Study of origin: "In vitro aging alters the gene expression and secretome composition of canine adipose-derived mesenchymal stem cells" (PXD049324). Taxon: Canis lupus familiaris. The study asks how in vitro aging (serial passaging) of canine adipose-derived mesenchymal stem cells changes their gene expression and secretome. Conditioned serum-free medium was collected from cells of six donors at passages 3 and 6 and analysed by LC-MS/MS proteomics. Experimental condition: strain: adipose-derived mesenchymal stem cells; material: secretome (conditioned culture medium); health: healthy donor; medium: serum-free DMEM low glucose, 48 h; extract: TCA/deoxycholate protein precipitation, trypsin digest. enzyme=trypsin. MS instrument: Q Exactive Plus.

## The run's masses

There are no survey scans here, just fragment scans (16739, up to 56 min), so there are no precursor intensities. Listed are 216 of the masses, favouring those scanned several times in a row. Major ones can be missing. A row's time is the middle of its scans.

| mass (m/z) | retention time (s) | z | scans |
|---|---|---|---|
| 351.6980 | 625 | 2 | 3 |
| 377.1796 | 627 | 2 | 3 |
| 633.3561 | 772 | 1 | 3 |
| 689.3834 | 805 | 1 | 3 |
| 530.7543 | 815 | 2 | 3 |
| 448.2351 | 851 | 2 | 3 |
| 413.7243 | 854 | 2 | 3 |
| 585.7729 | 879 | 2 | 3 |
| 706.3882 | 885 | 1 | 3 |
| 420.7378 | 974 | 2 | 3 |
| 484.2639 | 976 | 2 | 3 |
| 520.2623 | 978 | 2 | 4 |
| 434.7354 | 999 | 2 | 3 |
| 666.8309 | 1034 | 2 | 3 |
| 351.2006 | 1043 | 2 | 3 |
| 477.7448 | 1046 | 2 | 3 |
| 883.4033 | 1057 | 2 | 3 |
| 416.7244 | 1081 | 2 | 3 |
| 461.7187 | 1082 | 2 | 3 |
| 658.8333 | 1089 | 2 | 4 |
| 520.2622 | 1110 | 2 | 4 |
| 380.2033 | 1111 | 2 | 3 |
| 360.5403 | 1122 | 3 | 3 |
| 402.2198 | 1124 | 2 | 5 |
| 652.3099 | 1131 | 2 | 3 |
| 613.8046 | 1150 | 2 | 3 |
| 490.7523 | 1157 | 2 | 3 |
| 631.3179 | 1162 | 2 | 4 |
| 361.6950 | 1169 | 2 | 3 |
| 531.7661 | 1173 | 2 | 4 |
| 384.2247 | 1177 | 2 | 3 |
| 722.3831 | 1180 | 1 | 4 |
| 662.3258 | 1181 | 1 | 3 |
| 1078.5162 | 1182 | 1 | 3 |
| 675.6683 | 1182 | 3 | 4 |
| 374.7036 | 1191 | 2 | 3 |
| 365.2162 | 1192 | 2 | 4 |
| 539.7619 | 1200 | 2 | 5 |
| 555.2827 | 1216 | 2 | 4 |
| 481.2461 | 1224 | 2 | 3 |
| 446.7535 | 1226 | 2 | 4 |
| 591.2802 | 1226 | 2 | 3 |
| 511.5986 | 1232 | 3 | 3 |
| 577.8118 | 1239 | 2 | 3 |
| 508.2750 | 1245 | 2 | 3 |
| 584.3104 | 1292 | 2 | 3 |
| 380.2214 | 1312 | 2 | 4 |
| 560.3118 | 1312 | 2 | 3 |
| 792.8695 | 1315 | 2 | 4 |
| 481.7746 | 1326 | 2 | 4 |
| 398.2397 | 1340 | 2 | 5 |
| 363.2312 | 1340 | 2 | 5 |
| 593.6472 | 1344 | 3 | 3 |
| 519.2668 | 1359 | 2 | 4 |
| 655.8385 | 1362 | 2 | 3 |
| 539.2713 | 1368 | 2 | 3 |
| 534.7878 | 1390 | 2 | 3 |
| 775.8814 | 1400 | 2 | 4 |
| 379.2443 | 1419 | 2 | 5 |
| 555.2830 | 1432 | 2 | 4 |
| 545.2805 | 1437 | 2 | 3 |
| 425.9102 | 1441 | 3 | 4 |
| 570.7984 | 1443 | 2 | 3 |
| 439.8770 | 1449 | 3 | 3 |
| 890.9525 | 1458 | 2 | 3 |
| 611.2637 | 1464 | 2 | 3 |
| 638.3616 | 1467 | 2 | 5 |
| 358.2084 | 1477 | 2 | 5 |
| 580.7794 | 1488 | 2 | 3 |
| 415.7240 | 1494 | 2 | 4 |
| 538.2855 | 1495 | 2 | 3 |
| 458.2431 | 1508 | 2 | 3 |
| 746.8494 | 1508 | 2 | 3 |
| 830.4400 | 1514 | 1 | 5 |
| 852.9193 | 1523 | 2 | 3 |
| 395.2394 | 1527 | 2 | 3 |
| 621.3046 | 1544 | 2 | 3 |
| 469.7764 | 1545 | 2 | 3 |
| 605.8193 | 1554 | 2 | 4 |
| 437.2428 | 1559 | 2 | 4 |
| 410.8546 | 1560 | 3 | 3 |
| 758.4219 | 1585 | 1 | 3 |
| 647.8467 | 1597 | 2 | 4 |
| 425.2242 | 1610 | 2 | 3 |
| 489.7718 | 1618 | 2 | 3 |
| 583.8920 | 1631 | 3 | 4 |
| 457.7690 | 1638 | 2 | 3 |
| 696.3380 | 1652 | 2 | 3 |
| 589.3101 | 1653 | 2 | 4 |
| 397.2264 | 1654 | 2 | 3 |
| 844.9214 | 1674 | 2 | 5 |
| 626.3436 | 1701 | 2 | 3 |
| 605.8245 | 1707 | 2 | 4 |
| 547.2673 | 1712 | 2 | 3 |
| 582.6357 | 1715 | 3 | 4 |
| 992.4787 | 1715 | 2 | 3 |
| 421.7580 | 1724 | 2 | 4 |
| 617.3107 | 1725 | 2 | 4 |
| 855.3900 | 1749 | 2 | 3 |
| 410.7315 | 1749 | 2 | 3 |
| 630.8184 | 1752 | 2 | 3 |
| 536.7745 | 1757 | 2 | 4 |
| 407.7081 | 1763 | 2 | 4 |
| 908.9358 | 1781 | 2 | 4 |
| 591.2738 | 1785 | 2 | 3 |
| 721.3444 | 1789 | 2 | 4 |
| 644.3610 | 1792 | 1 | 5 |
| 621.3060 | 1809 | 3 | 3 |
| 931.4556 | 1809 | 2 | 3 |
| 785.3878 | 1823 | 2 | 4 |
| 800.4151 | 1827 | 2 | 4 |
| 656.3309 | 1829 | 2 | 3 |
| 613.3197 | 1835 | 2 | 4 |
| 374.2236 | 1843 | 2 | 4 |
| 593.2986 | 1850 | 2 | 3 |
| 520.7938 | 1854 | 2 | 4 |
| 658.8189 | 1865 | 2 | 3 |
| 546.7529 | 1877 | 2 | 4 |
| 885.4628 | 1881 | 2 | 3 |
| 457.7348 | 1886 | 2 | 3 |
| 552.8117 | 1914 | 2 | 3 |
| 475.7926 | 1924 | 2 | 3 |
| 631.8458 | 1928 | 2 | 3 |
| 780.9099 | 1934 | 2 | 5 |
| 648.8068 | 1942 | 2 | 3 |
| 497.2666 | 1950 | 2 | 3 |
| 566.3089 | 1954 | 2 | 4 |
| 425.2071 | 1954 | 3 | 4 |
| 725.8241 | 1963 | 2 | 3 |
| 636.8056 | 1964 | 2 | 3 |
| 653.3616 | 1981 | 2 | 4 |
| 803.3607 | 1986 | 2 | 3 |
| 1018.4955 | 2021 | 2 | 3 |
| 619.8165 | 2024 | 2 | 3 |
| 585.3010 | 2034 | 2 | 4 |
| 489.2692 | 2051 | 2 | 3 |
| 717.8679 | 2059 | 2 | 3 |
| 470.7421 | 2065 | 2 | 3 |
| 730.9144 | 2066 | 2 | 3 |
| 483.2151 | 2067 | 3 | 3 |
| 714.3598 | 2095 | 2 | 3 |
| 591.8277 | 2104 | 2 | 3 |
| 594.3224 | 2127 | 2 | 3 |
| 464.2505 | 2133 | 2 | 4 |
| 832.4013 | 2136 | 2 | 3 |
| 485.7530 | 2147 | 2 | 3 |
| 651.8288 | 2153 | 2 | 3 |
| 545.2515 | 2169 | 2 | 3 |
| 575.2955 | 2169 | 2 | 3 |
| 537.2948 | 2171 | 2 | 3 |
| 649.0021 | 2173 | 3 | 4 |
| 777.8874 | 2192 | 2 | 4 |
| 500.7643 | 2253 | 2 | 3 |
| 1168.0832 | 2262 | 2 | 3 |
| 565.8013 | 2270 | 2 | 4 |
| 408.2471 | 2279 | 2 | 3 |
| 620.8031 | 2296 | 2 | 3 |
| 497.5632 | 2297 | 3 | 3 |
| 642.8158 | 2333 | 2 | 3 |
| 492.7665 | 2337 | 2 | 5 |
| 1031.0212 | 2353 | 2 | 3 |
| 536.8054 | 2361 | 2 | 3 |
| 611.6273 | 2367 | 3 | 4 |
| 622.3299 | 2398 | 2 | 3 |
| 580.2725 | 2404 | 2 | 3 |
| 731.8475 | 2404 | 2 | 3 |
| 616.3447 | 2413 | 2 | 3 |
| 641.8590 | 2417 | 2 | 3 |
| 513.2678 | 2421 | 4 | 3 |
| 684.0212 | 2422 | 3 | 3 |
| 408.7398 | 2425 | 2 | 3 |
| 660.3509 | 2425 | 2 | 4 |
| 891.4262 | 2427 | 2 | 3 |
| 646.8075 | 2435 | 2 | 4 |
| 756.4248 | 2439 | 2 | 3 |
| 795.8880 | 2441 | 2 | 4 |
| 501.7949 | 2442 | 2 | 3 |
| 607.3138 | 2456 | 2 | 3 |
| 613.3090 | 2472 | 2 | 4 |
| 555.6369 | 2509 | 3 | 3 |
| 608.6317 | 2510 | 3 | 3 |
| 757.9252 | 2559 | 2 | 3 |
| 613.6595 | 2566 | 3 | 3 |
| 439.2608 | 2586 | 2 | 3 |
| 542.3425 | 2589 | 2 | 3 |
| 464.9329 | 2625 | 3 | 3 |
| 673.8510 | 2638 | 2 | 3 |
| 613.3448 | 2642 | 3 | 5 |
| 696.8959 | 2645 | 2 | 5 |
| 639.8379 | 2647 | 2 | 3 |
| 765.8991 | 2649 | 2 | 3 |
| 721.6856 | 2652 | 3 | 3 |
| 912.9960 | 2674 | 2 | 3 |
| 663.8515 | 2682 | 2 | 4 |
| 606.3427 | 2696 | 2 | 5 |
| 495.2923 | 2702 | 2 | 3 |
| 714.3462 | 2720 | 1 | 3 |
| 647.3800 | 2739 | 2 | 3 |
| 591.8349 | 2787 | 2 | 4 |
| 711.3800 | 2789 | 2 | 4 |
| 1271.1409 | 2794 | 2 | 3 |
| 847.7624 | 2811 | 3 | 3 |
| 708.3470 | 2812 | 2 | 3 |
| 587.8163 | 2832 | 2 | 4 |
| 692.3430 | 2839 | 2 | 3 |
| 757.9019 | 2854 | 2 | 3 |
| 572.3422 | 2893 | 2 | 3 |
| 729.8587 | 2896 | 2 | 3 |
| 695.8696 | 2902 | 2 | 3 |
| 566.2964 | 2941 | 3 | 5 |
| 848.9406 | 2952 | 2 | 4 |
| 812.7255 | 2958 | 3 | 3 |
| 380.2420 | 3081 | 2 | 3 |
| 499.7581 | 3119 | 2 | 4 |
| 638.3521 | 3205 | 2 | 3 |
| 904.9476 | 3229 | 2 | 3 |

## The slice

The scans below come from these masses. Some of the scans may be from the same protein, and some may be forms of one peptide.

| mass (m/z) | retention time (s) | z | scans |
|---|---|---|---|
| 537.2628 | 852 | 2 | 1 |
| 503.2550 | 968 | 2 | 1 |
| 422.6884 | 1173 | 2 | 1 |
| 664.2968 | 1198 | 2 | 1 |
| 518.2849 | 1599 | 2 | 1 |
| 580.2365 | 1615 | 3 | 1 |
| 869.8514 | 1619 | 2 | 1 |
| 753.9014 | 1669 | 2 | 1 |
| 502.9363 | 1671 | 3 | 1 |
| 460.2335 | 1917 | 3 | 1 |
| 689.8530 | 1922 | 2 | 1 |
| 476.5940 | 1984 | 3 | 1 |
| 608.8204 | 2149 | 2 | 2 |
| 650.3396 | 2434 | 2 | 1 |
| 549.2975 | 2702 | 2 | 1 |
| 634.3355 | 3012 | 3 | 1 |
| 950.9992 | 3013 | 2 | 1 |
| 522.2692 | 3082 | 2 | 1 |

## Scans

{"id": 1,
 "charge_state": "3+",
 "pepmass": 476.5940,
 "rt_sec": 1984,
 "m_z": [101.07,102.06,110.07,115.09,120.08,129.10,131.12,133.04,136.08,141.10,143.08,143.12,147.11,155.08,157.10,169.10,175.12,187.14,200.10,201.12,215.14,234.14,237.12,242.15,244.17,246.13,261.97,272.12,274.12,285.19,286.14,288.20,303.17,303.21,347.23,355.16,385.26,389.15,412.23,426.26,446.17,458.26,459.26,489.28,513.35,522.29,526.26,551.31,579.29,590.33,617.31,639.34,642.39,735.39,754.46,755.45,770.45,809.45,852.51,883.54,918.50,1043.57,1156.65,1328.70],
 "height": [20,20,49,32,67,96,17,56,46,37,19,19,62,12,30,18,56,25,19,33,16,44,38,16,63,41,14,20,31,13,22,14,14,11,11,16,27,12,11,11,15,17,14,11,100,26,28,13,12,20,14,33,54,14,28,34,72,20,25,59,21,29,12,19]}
Best candidate: VGDLC[Carbamidomethyl]LQEPLRK
ID confidence: confident, 99%
Protein: Gamma-interferon-inducible lysosomal thiol reductase (IFI30, A0A8C0S129)
Fragment assignments: y4 513.35; a2 129.10; y6 770.45; y1 147.11; y7 883.54; imm(C(cam)) 133.04; y5 642.39; b2 157.10; y8 1043.57; y8(2+) 522.29; int. GDL 286.14; imm(E) 102.06; imm(Q) 101.07; b3 272.12; y11 1328.70; int. QEP 355.16; int. GDLC[Carbamidomethyl] 446.17; y9 1156.65; int. DLC[Carbamidomethyl] 389.15; y2 303.21

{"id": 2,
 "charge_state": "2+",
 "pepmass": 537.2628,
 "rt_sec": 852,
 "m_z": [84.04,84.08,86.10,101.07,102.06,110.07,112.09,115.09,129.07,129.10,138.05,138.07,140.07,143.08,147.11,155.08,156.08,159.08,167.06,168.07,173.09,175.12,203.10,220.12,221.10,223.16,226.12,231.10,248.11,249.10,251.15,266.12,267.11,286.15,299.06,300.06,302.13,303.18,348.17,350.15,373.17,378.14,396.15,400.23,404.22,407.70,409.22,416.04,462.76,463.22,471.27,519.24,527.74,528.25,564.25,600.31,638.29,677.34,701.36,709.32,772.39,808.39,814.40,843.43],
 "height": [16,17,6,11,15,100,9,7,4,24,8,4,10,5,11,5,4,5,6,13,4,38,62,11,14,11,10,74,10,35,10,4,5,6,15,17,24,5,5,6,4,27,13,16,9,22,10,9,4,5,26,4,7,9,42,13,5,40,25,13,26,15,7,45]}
Best candidate: TEAATEAPQR
ID confidence: confident, 99%
Protein: BAG family molecular chaperone regulator 3 (BAG3, A0A8C0TS59)
Fragment assignments: b2 231.10; a2 203.10; y8 843.43; y1 175.12; y4 471.27; y7 772.39; y6 701.36; b3 302.13; imm(E-18) 84.04; y3 400.23; imm(E) 102.06; y5 600.31; imm(Q) 101.07; imm(R-17) 112.09; y2-17 286.15; y2 303.18; b4 373.17
Likely co-fragmented peptide: EEHLC[Carbamidomethyl]TQR/2 at m/z 536.75, with b3 396.15; y3 404.22; y4 564.25; y5 677.34; y6 814.40

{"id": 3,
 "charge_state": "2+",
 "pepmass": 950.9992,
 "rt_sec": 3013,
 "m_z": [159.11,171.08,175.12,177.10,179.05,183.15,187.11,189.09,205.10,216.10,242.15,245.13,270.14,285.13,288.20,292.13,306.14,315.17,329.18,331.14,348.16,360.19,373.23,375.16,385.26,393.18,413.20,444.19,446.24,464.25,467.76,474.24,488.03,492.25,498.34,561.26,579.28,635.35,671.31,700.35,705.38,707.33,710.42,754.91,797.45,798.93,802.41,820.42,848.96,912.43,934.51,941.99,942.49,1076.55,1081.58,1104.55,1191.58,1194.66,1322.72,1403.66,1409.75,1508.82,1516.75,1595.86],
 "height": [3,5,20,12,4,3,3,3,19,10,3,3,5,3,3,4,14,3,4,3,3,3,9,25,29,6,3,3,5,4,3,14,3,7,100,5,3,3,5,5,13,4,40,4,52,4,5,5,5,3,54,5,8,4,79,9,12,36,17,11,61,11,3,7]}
Best candidate: GFTSVSQIFHSPDLPIR
ID confidence: confident, 99%
Protein: Serpin family G member 1 (SERPING1, A0A8P0NZC4)
Fragment assignments: y4 498.34; y9 1081.58; y12 1409.75; y8 934.51; y7 797.45; y6 710.42; y10 1194.66; y3 385.26; b4-18 375.16; y1 175.12; b2 205.10; y11 1322.72; b5-18 474.24; b3 306.14; y12(2+) 705.38; a2 177.10; b11 1191.58; b13 1403.66; y13 1508.82; int. SQ 216.10; b10 1104.55; precursor-17(2+) 942.49; y14 1595.86; b5 492.25; b4 393.18; precursor-18(2+) 941.99; int. TS-18 171.08; b6-18 561.26; y15(2+) 848.96; b8-18 802.41; b8 820.42; a5 464.25; int. SQI 329.18; b7 707.33; a10 1076.55; y13(2+) 754.91; b14 1516.75; b6 579.28; int. SV 187.11; int. QI 242.15; int. SPDL 413.20; y8(2+) 467.76; int. TS 189.09; y2 288.20; int. FH 285.13; int. VSQ 315.17; int. SV-28 159.11

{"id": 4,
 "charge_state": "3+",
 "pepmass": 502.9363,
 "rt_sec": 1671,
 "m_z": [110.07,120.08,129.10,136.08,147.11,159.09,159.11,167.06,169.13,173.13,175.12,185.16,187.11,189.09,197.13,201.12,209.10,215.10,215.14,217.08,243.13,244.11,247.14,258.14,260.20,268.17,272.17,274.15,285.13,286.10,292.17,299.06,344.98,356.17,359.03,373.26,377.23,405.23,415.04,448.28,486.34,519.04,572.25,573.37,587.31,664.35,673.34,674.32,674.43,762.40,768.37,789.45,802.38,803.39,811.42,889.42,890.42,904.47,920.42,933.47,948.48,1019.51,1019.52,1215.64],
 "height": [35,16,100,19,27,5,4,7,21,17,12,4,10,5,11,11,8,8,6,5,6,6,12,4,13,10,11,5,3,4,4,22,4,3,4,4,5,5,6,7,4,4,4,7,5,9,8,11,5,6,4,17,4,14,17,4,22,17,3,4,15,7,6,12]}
Best candidate: KYPVAHFTDSTLK
ID confidence: confident, 99%
Protein: Serpin family G member 1 (SERPING1, A0A8P0NZC4)
Fragment assignments: y1-18 129.10; imm(H) 110.07; y1 147.11; imm(Y) 136.08; y7 811.42; imm(F) 120.08; y8 948.48; y2 260.20; y11 1215.64; int. PVA 268.17; y6 664.35; y9 1019.51; y4 448.28; int. PVAH 405.23; b2-18 274.15; b2 292.17; int. AHF 356.17
Likely co-fragmented peptide: VDDTSIVVR/2 at m/z 502.27, with y1 175.12; b2 215.10; y3 373.26; y4 486.34; y5 573.37; y7 789.45; y8 904.47

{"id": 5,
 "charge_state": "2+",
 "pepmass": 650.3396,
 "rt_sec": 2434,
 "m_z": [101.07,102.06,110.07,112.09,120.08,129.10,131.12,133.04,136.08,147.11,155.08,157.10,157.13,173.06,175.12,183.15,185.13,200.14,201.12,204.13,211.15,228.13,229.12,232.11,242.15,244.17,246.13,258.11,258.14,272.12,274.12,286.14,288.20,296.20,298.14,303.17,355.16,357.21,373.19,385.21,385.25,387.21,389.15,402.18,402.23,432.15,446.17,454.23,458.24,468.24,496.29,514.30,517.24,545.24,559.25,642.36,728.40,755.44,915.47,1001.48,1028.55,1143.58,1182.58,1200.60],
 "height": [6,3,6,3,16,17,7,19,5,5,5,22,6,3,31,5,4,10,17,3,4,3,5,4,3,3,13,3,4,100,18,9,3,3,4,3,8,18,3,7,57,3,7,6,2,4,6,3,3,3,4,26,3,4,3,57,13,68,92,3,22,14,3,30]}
Compared with scan 1, the neutral mass is about 128.10 Da lighter. The peaks in common include scan 1's b2 and b3. Moved by the same mass: that scan's y2 to 175.12 (y1 here), y4 to 385.25 (y3 here), y5 to 514.30 (y4 here), y6 to 642.36 (y5 here), y7 to 755.44 (y6 here).
Best candidate: VGDLC[Carbamidomethyl]LQEPLR
ID confidence: confident, 99%
Protein: Gamma-interferon-inducible lysosomal thiol reductase (IFI30, A0A8C0S129)
Fragment assignments: b3 272.12; y7 915.47; y6 755.44; y5 642.36; y3 385.25; y1 175.12; y10 1200.60; y4 514.30; y8 1028.55; b2 157.10; imm(C(cam)) 133.04; int. LC[Carbamidomethyl] 274.12; a4 357.21; int. DL-28 201.12; a2 129.10; y9 1143.58; int. LC[Carbamidomethyl]-28 246.13; int. GDL 286.14; int. QEP 355.16; b4 385.21; int. DLC[Carbamidomethyl] 389.15; int. GDLC[Carbamidomethyl] 446.17; imm(Q) 101.07; int. C[Carbamidomethyl]LQ 402.18; int. PL-28 183.15; int. DL 229.12; int. PL 211.15; b5 545.24; imm(R-17) 112.09; y7(2+) 458.24; y2 288.20; int. LQ 242.15; a5 517.24; imm(E) 102.06; int. LC[Carbamidomethyl]L 387.21; int. GD 173.06; int. QE 258.11; int. LQEP 468.24

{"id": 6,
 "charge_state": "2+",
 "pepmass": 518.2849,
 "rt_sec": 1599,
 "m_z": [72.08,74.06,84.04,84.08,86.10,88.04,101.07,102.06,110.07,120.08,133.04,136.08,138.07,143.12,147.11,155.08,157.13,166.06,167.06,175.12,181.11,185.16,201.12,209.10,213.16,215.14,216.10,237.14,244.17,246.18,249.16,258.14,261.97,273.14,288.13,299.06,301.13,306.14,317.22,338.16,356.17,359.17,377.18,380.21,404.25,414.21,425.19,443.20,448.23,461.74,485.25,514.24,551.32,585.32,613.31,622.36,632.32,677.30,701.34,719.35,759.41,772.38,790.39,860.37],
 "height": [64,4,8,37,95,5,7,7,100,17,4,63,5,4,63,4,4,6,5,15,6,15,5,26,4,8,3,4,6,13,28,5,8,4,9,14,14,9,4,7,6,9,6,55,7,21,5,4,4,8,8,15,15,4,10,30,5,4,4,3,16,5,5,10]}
Best candidate: LYHAFSAVK
ID confidence: confident, 99%
Protein: Serpin family G member 1 (SERPING1, A0A8P0NZC4)
Fragment assignments: imm(H) 110.07; imm(L/I) 86.10; imm(V) 72.08; y1 147.11; imm(Y) 136.08; y7(2+) 380.21; imm(K-17) 84.08; y6 622.36; a2 249.16; int. HA 209.10; b3 414.21; imm(F) 120.08; y7 759.41; y5 551.32; int. YH 301.13; y2 246.18; int. AFS-18 288.13; int. AFS 306.14; b4 485.25; y8(2+) 461.74; y4 404.25; int. HA-28 181.11; int. HAF 356.17; b7-18 772.38; int. SAV 258.14; b5 632.32; b7 790.39; int. HAFS 443.20; b6-18 701.34; y3 317.22; int. YH-28 273.14; b6 719.35

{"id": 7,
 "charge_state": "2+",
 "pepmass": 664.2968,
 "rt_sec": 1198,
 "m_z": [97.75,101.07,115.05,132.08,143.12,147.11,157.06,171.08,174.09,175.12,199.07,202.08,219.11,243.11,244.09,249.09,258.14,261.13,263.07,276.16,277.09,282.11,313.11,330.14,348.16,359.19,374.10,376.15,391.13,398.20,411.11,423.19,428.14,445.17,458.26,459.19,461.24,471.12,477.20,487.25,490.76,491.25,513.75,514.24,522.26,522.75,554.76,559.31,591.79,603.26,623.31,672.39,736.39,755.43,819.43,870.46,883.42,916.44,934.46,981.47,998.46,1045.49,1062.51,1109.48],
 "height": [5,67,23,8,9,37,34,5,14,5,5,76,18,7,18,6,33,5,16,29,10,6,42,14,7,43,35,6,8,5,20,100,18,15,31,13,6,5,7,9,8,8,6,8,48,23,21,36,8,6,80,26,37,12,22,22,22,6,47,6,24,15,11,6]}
Best candidate: SNQDM[Oxidation]LTVM[Oxidation]EK
ID confidence: confident, 99%
Protein: Serpin family G member 1 (SERPING1, A0A8P0NZC4)
Fragment assignments: y3 423.19; y5 623.31; b2 202.08; imm(Q) 101.07; y4 522.26; y8-64 934.46; y3-64 359.19; b3-17 313.11; y1 147.11; y6 736.39; y5-64 559.31; y2-18 258.14; y4-64 458.26; y2 276.16; y6-64 672.39; y8 998.46; y7-64 819.43; y7 883.42; y9-18(2+) 554.76; b4-17 428.14; int. QD 244.09; int. DM[Oxidation] 263.07; b4 445.17; a2 174.09; b3 330.14; y9-64 1062.51; int. M[Oxidation]E 277.09; int. QDM[Oxidation] 391.13; int. TVM[Oxidation] 348.16; int. NQ 243.11; int. M[Oxidation]E-28 249.09; int. DM[Oxidation]L 376.15; int. M[Oxidation]LTV 461.24; int. M[Oxidation]L 261.13

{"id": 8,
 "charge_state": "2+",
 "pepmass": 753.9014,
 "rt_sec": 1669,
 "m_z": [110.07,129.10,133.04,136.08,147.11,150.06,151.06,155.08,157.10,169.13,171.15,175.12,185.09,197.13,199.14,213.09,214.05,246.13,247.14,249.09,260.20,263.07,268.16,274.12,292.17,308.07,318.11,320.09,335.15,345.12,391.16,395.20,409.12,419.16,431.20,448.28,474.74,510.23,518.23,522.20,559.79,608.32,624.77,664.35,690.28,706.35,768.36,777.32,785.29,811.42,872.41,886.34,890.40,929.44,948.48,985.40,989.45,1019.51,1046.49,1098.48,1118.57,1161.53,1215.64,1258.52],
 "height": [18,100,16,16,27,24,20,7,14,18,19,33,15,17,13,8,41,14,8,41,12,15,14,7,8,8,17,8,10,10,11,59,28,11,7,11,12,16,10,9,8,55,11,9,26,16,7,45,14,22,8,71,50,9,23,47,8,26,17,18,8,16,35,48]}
The same neutral mass as scan 4, at another charge and at about the same time. Shared peaks include that scan's y1, y2, y4, y6, y7, y8, y9 and y11.
Best candidate: KYPVAHFTDSTLK
ID confidence: confident, 99%
Protein: Serpin family G member 1 (SERPING1, A0A8P0NZC4)
Fragment assignments: y1-18 129.10; y11(2+) 608.32; y11 1215.64; y1 147.11; y9 1019.51; y8 948.48; y7 811.42; imm(H) 110.07; imm(Y) 136.08; int. PVA 268.16; y8(2+) 474.74; y2 260.20; y4 448.28; y6 664.35; b2 292.17; y10 1118.57; y10(2+) 559.79

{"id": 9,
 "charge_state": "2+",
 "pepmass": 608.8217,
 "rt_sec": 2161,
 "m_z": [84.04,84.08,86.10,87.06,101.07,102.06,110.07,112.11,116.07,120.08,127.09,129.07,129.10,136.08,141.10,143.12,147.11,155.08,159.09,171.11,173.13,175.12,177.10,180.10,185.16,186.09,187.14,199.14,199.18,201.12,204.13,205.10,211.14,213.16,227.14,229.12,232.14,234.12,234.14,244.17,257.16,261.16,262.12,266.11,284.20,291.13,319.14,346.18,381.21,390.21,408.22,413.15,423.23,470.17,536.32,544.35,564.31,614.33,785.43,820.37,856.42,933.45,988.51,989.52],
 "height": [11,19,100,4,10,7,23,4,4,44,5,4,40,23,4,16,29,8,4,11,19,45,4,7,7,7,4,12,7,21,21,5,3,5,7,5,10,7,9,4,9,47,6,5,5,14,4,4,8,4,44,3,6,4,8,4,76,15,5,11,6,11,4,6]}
Best candidate: GLILDENSVEK
ID confidence: possible, 45%
Protein: Extracellular matrix organizing protein FRAS1 (FRAS1, A0A8P0SV35), if the peptide is right
Fragment assignments: imm(L/I) 86.10; y1-18 129.10; y1 147.11; imm(K-17) 84.08; a2 143.12; y7 820.37; y8 933.45; b2 171.11; imm(E-18) 84.04; imm(E) 102.06; b3 284.20; imm(N) 87.06

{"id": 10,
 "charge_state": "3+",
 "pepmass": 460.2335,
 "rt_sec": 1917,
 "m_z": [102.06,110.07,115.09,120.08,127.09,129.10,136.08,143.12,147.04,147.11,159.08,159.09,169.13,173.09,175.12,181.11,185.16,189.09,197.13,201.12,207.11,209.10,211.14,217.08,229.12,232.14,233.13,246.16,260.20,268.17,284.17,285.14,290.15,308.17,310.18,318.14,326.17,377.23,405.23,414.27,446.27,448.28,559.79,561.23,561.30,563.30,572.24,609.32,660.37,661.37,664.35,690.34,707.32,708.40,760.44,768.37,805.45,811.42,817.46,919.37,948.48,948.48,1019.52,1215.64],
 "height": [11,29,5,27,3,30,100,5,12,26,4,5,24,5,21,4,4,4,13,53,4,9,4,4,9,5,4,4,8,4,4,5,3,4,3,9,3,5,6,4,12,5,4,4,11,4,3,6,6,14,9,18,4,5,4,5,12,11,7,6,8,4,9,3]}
Compared with scan 4, the neutral mass is about 128.11 Da lighter. Recurring here: that scan's y1, y2, y4, y6, y7, y8, y9 and y11.
Best candidate: YPVAHFTDSTLK
ID confidence: probable, 90%
Protein: Serpin family G member 1 (SERPING1, A0A8P0NZC4)
Fragment assignments: imm(Y) 136.08; y1-18 129.10; imm(H) 110.07; imm(F) 120.08; y1 147.11; y7 811.42; y9 1019.52; y6 664.35; y8 948.48; y2 260.20; int. PVAH 405.23; y4 448.28; y5 563.30; y10(2+) 559.79; int. PVA 268.17; a2 233.13; int. VAH 308.17; y11 1215.64

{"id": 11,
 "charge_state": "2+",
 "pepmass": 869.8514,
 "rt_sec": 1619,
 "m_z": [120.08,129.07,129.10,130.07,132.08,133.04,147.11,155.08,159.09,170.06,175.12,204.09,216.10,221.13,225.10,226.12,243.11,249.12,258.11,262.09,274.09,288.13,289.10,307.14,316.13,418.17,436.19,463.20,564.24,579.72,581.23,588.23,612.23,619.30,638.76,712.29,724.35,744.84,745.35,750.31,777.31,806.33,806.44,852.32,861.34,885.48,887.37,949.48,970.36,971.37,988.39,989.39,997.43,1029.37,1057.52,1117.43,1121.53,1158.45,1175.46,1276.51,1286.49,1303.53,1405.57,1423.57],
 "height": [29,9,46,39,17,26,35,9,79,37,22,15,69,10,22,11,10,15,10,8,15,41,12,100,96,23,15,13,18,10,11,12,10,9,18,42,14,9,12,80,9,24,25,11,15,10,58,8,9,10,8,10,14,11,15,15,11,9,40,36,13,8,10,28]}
Best candidate: WEFTC[Carbamidomethyl]QHGEQEC[Carbamidomethyl]K
ID confidence: confident, 99%
Protein: Gamma-interferon-inducible lysosomal thiol reductase (IFI30, A0A8C0S129)
Fragment assignments: y2 307.14; b2 316.13; y6 750.31; imm(W) 159.09; y7 887.37; y1-18 129.10; y11(2+) 712.29; a2 288.13; b9 1175.46; y10 1276.51; y1 147.11; imm(F) 120.08; y11 1423.57; imm(C(cam)) 133.04; y3-18 418.17; b4 564.24; y10(2+) 638.76; precursor-17(2+) 861.34; y3 436.19; int. FT 249.12; b10-17 1286.49; b3 463.20; b9(2+) 588.23; int. C[Carbamidomethyl]Q 289.10; b7-18 971.37; y11-18 1405.57; int. FT-28 221.13; b9-17(2+) 579.72; b7 989.39; int. EQ 258.11; int. TC[Carbamidomethyl] 262.09

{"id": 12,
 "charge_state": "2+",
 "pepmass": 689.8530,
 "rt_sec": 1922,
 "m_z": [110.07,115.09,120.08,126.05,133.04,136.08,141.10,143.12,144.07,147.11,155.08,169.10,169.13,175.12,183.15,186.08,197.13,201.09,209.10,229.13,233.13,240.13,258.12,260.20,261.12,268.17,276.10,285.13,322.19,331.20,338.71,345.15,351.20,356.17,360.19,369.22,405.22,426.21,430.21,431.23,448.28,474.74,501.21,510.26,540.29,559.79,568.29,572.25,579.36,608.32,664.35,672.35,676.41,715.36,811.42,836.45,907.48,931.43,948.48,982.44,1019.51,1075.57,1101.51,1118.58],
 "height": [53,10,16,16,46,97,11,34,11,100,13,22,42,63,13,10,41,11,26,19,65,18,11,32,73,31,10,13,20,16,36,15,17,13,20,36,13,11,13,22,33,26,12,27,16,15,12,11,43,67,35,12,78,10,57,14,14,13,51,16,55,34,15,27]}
Same neutral mass as scan 10, in a different charge state and at about the same time. The peaks in common include scan 10's y1, y2, y4, y6, y7, y8, y9 and y10(2+).
Best candidate: YPVAHFTDSTLK
ID confidence: confident, 99%
Protein: Serpin family G member 1 (SERPING1, A0A8P0NZC4)
Fragment assignments: y1 147.11; imm(Y) 136.08; b2 261.12; y11(2+) 608.32; a2 233.13; y7 811.42; y9 1019.51; imm(H) 110.07; y8 948.48; int. PV-28 169.13; int. PV 197.13; y6 664.35; y4 448.28; y2 260.20; int. PVA 268.17; y9(2+) 510.26; y10 1118.58; y8(2+) 474.74; int. AH 209.10; b4 431.23; b3 360.19; imm(F) 120.08; a5 540.29; y10(2+) 559.79; b10-18 1101.51; int. HF 285.13; int. AHF 356.17; int. PVAH 405.22; b8 931.43; int. HFTD 501.21; b5 568.29; b6 715.36

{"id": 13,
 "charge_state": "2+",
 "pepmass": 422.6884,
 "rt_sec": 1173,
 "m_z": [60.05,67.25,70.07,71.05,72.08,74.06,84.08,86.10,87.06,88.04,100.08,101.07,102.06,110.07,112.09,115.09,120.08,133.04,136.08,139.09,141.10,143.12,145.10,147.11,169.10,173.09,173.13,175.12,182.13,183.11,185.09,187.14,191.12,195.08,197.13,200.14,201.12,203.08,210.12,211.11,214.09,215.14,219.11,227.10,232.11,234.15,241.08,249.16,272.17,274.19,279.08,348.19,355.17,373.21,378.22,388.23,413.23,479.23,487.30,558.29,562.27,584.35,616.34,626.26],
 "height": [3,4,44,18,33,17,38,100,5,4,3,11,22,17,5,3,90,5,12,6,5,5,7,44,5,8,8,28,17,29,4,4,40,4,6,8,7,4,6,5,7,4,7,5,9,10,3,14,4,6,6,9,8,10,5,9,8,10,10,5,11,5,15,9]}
Best candidate: AFM[Oxidation]MNSK
ID confidence: probable, 95%
Protein: Serpin family G member 1 (SERPING1, A0A8P0NZC4)
Fragment assignments: imm(F) 120.08; y1 147.11; a2 191.12; imm(K-17) 84.08; y5-64 562.27; y2 234.15; y4 479.23; y3 348.19; y5 626.26; b2 219.11; imm(N) 87.06; imm(S) 60.05

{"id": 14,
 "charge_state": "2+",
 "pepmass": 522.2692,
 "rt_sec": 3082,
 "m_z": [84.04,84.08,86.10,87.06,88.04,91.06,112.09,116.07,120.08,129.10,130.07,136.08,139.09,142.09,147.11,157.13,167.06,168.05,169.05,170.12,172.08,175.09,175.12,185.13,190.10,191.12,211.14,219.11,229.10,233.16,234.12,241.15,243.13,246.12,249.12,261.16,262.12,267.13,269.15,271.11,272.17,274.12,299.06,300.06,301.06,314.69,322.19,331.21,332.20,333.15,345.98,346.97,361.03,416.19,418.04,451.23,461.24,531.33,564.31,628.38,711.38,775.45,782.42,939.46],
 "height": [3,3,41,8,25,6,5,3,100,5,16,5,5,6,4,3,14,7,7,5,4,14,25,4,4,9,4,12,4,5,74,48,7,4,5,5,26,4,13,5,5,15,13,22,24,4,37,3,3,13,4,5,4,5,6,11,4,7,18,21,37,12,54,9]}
Best candidate: NFAFLEFR
ID confidence: confident, 99%
Protein: Splicing factor U2AF subunit (U2AF2, A0A8C0LZ00)
Fragment assignments: imm(F) 120.08; a2 234.12; y6 782.42; imm(L/I) 86.10; y5 711.38; y2 322.19; b2 262.12; y1 175.12; y4 564.31; b3 333.15; int. FA 219.11; y3 451.23; int. FA-28 191.12; a1 87.06; int. LE 243.13; imm(R-17) 112.09; int. FL-28 233.16; int. FL 261.16; int. AFLE 461.24; int. AFL 332.20; imm(E-18) 84.04

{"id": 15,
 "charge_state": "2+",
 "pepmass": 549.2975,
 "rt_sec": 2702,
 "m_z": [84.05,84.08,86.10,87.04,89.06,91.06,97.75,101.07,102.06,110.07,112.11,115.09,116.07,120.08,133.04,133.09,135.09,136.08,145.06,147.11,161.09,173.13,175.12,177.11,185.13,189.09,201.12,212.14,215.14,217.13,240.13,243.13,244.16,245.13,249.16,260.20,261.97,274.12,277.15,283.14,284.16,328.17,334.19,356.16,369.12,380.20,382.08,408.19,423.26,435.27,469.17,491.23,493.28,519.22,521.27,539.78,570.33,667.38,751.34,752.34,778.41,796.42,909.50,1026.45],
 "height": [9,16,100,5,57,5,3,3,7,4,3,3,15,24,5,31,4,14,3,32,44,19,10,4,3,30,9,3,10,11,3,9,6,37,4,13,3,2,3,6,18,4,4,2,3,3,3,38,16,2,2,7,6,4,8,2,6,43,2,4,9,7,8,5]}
Best candidate: TSLEPFYLK
ID confidence: confident, 99%
Protein: Serpin family G member 1 (SERPING1, A0A8P0NZC4)
Fragment assignments: imm(L/I) 86.10; a2 161.09; y5 667.38; int. PFY 408.19; int. PF 245.13; y1 147.11; b2 189.09; imm(F) 120.08; int. SL-28 173.13; b3-18 284.16; imm(K-17) 84.08; y3 423.26; imm(Y) 136.08; y2 260.20; int. PF-28 217.13; int. LE-28 215.14; int. LE 243.13; imm(E-18) 84.05; y6-18 778.41; int. SL 201.12; int. PFYL 521.27; y7 909.50; y6 796.42; imm(E) 102.06; y4 570.33; y5(2+) 334.19; y4-17(2+) 277.15

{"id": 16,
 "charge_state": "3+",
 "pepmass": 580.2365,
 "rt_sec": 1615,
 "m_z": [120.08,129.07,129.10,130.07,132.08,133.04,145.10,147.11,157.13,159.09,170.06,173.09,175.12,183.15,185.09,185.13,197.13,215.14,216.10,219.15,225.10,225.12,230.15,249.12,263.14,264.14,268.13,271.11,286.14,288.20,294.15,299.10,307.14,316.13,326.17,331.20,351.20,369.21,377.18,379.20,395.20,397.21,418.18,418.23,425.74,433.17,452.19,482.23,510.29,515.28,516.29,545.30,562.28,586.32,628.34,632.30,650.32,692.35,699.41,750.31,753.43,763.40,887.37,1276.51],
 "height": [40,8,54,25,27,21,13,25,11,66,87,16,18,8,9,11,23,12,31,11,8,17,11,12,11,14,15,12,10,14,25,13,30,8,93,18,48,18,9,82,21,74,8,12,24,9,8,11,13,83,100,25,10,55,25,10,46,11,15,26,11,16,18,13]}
Same neutral mass as scan 11, at another charge and at about the same time. Recurring here: that scan's b2, y1, y2, y6, y7 and y10.
Best candidate: WEFTC[Carbamidomethyl]QHGEQEC[Carbamidomethyl]K
ID confidence: probable, 90%
Protein: Gamma-interferon-inducible lysosomal thiol reductase (IFI30, A0A8C0S129)
Fragment assignments: imm(W) 159.09; y1-18 129.10; imm(F) 120.08; y2 307.14; y6 750.31; y1 147.11; imm(C(cam)) 133.04; y7 887.37; y10 1276.51; b2 316.13; y3-18 418.18

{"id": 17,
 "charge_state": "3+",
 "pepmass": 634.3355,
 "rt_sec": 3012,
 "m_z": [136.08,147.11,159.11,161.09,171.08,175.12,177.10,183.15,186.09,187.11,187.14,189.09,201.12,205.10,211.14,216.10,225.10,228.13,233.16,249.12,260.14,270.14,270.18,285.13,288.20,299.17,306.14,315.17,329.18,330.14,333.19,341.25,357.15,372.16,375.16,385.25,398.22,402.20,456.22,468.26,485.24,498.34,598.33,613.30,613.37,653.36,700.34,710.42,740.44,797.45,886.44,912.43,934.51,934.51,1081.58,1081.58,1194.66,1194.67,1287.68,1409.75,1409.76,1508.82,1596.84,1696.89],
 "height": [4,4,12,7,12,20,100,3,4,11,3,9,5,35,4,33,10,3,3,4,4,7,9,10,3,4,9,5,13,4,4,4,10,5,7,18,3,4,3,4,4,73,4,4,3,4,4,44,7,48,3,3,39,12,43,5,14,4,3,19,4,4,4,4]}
Same neutral mass as scan 3, at another charge and at about the same time. Recurring here: scan 3's y4, y6, y7, y8, y9, y10, y12 and y13.
Best candidate: GFTSVSQIFHSPDLPIR
ID confidence: confident, 99%
Protein: Serpin family G member 1 (SERPING1, A0A8P0NZC4)
Fragment assignments: a2 177.10; y4 498.34; y7 797.45; y6 710.42; y9 1081.58; y8 934.51; b2 205.10; int. SQ 216.10; y1 175.12; y12 1409.75; y3 385.25; y10 1194.66; int. SQI 329.18; int. TS-18 171.08; int. SV-28 159.11; int. SV 187.11; int. HS 225.10; int. FH 285.13; b3 306.14; int. TS 189.09; int. TS-28 161.09; b4-18 375.16; int. VSQ 315.17; int. FHS 372.16; y13 1508.82; int. SVSQ 402.20; y15 1696.89; int. LP 211.14; int. FT 249.12; int. LP-28 183.15; y2 288.20; int. IFH 398.22

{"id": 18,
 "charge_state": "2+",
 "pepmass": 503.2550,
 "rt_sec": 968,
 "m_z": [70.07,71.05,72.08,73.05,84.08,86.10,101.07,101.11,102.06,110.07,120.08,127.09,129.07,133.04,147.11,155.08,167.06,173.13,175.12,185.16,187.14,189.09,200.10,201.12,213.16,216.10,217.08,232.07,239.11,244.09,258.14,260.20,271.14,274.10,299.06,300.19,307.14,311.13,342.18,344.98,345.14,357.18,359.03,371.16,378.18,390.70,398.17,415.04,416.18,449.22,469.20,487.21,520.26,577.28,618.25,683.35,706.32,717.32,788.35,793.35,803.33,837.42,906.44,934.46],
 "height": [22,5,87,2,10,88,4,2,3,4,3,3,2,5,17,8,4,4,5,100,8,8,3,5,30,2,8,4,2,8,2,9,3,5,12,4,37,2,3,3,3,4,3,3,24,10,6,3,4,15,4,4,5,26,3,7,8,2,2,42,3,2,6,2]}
Best candidate: VLSEGAAAC[Carbamidomethyl]K
ID confidence: confident, 99%
Protein: Gamma-interferon-inducible lysosomal thiol reductase (IFI30, A0A8C0S129)
Fragment assignments: a2 185.16; imm(L/I) 86.10; imm(V) 72.08; y8 793.35; y2 307.14; b2 213.16; y6 577.28; y3 378.18; y1 147.11; y4 449.22; imm(K-17) 84.08; int. SE-28 189.09; int. SE 217.08; y7 706.32; y9 906.44; int. SEG 274.10; int. LS 201.12; imm(C(cam)) 133.04; y5 520.26; int. LS-28 173.13; int. GA-28 101.07; int. AC[Carbamidomethyl] 232.07; b3 300.19; int. SEGA 345.14; int. GAA 200.10; int. GAAA 271.14; imm(E) 102.06; imm(K) 101.11; int. GA 129.07

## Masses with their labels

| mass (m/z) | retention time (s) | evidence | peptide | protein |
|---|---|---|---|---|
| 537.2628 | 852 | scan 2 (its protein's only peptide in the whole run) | TEAATEAPQR | BAG3 (rests on one peptide) |
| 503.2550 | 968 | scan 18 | VLSEGAAAC[Carbamidomethyl]K | IFI30 |
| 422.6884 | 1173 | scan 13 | AFM[Oxidation]MNSK | SERPING1 |
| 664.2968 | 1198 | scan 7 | SNQDM[Oxidation]LTVM[Oxidation]EK | SERPING1 |
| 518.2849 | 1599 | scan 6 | LYHAFSAVK | SERPING1 |
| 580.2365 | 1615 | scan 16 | WEFTC[Carbamidomethyl]QHGEQEC[Carbamidomethyl]K | IFI30 |
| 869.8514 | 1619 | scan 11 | WEFTC[Carbamidomethyl]QHGEQEC[Carbamidomethyl]K | IFI30 |
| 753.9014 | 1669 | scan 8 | KYPVAHFTDSTLK | SERPING1 |
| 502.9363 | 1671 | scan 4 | KYPVAHFTDSTLK | SERPING1 |
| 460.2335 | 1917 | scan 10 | YPVAHFTDSTLK | SERPING1 |
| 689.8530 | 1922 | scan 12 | YPVAHFTDSTLK | SERPING1 |
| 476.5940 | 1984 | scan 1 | VGDLC[Carbamidomethyl]LQEPLRK | IFI30 |
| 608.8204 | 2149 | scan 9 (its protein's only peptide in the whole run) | GLILDENSVEK (only a guess) | FRAS1, if the peptide is right (rests on one peptide) |
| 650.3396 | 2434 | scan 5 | VGDLC[Carbamidomethyl]LQEPLR | IFI30 |
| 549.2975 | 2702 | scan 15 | TSLEPFYLK | SERPING1 |
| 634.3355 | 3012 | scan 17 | GFTSVSQIFHSPDLPIR | SERPING1 |
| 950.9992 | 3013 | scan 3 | GFTSVSQIFHSPDLPIR | SERPING1 |
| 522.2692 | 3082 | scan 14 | NFAFLEFR | U2AF2 |

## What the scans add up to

- Scans 1, 5, 11, 16 and 18: 4 peptides of Gamma-interferon-inducible lysosomal thiol reductase (IFI30, A0A8C0S129). These scans cover residues 36-57 and 114-126 of its 251 residues.
- Scans 3, 4, 6, 7, 8, 10, 12, 13, 15 and 17: 7 peptides of Serpin family G member 1 (SERPING1, A0A8P0NZC4). These scans cover residues 281-289, 345-361, 436-444, 450-469 and 533-543 of its 628 residues.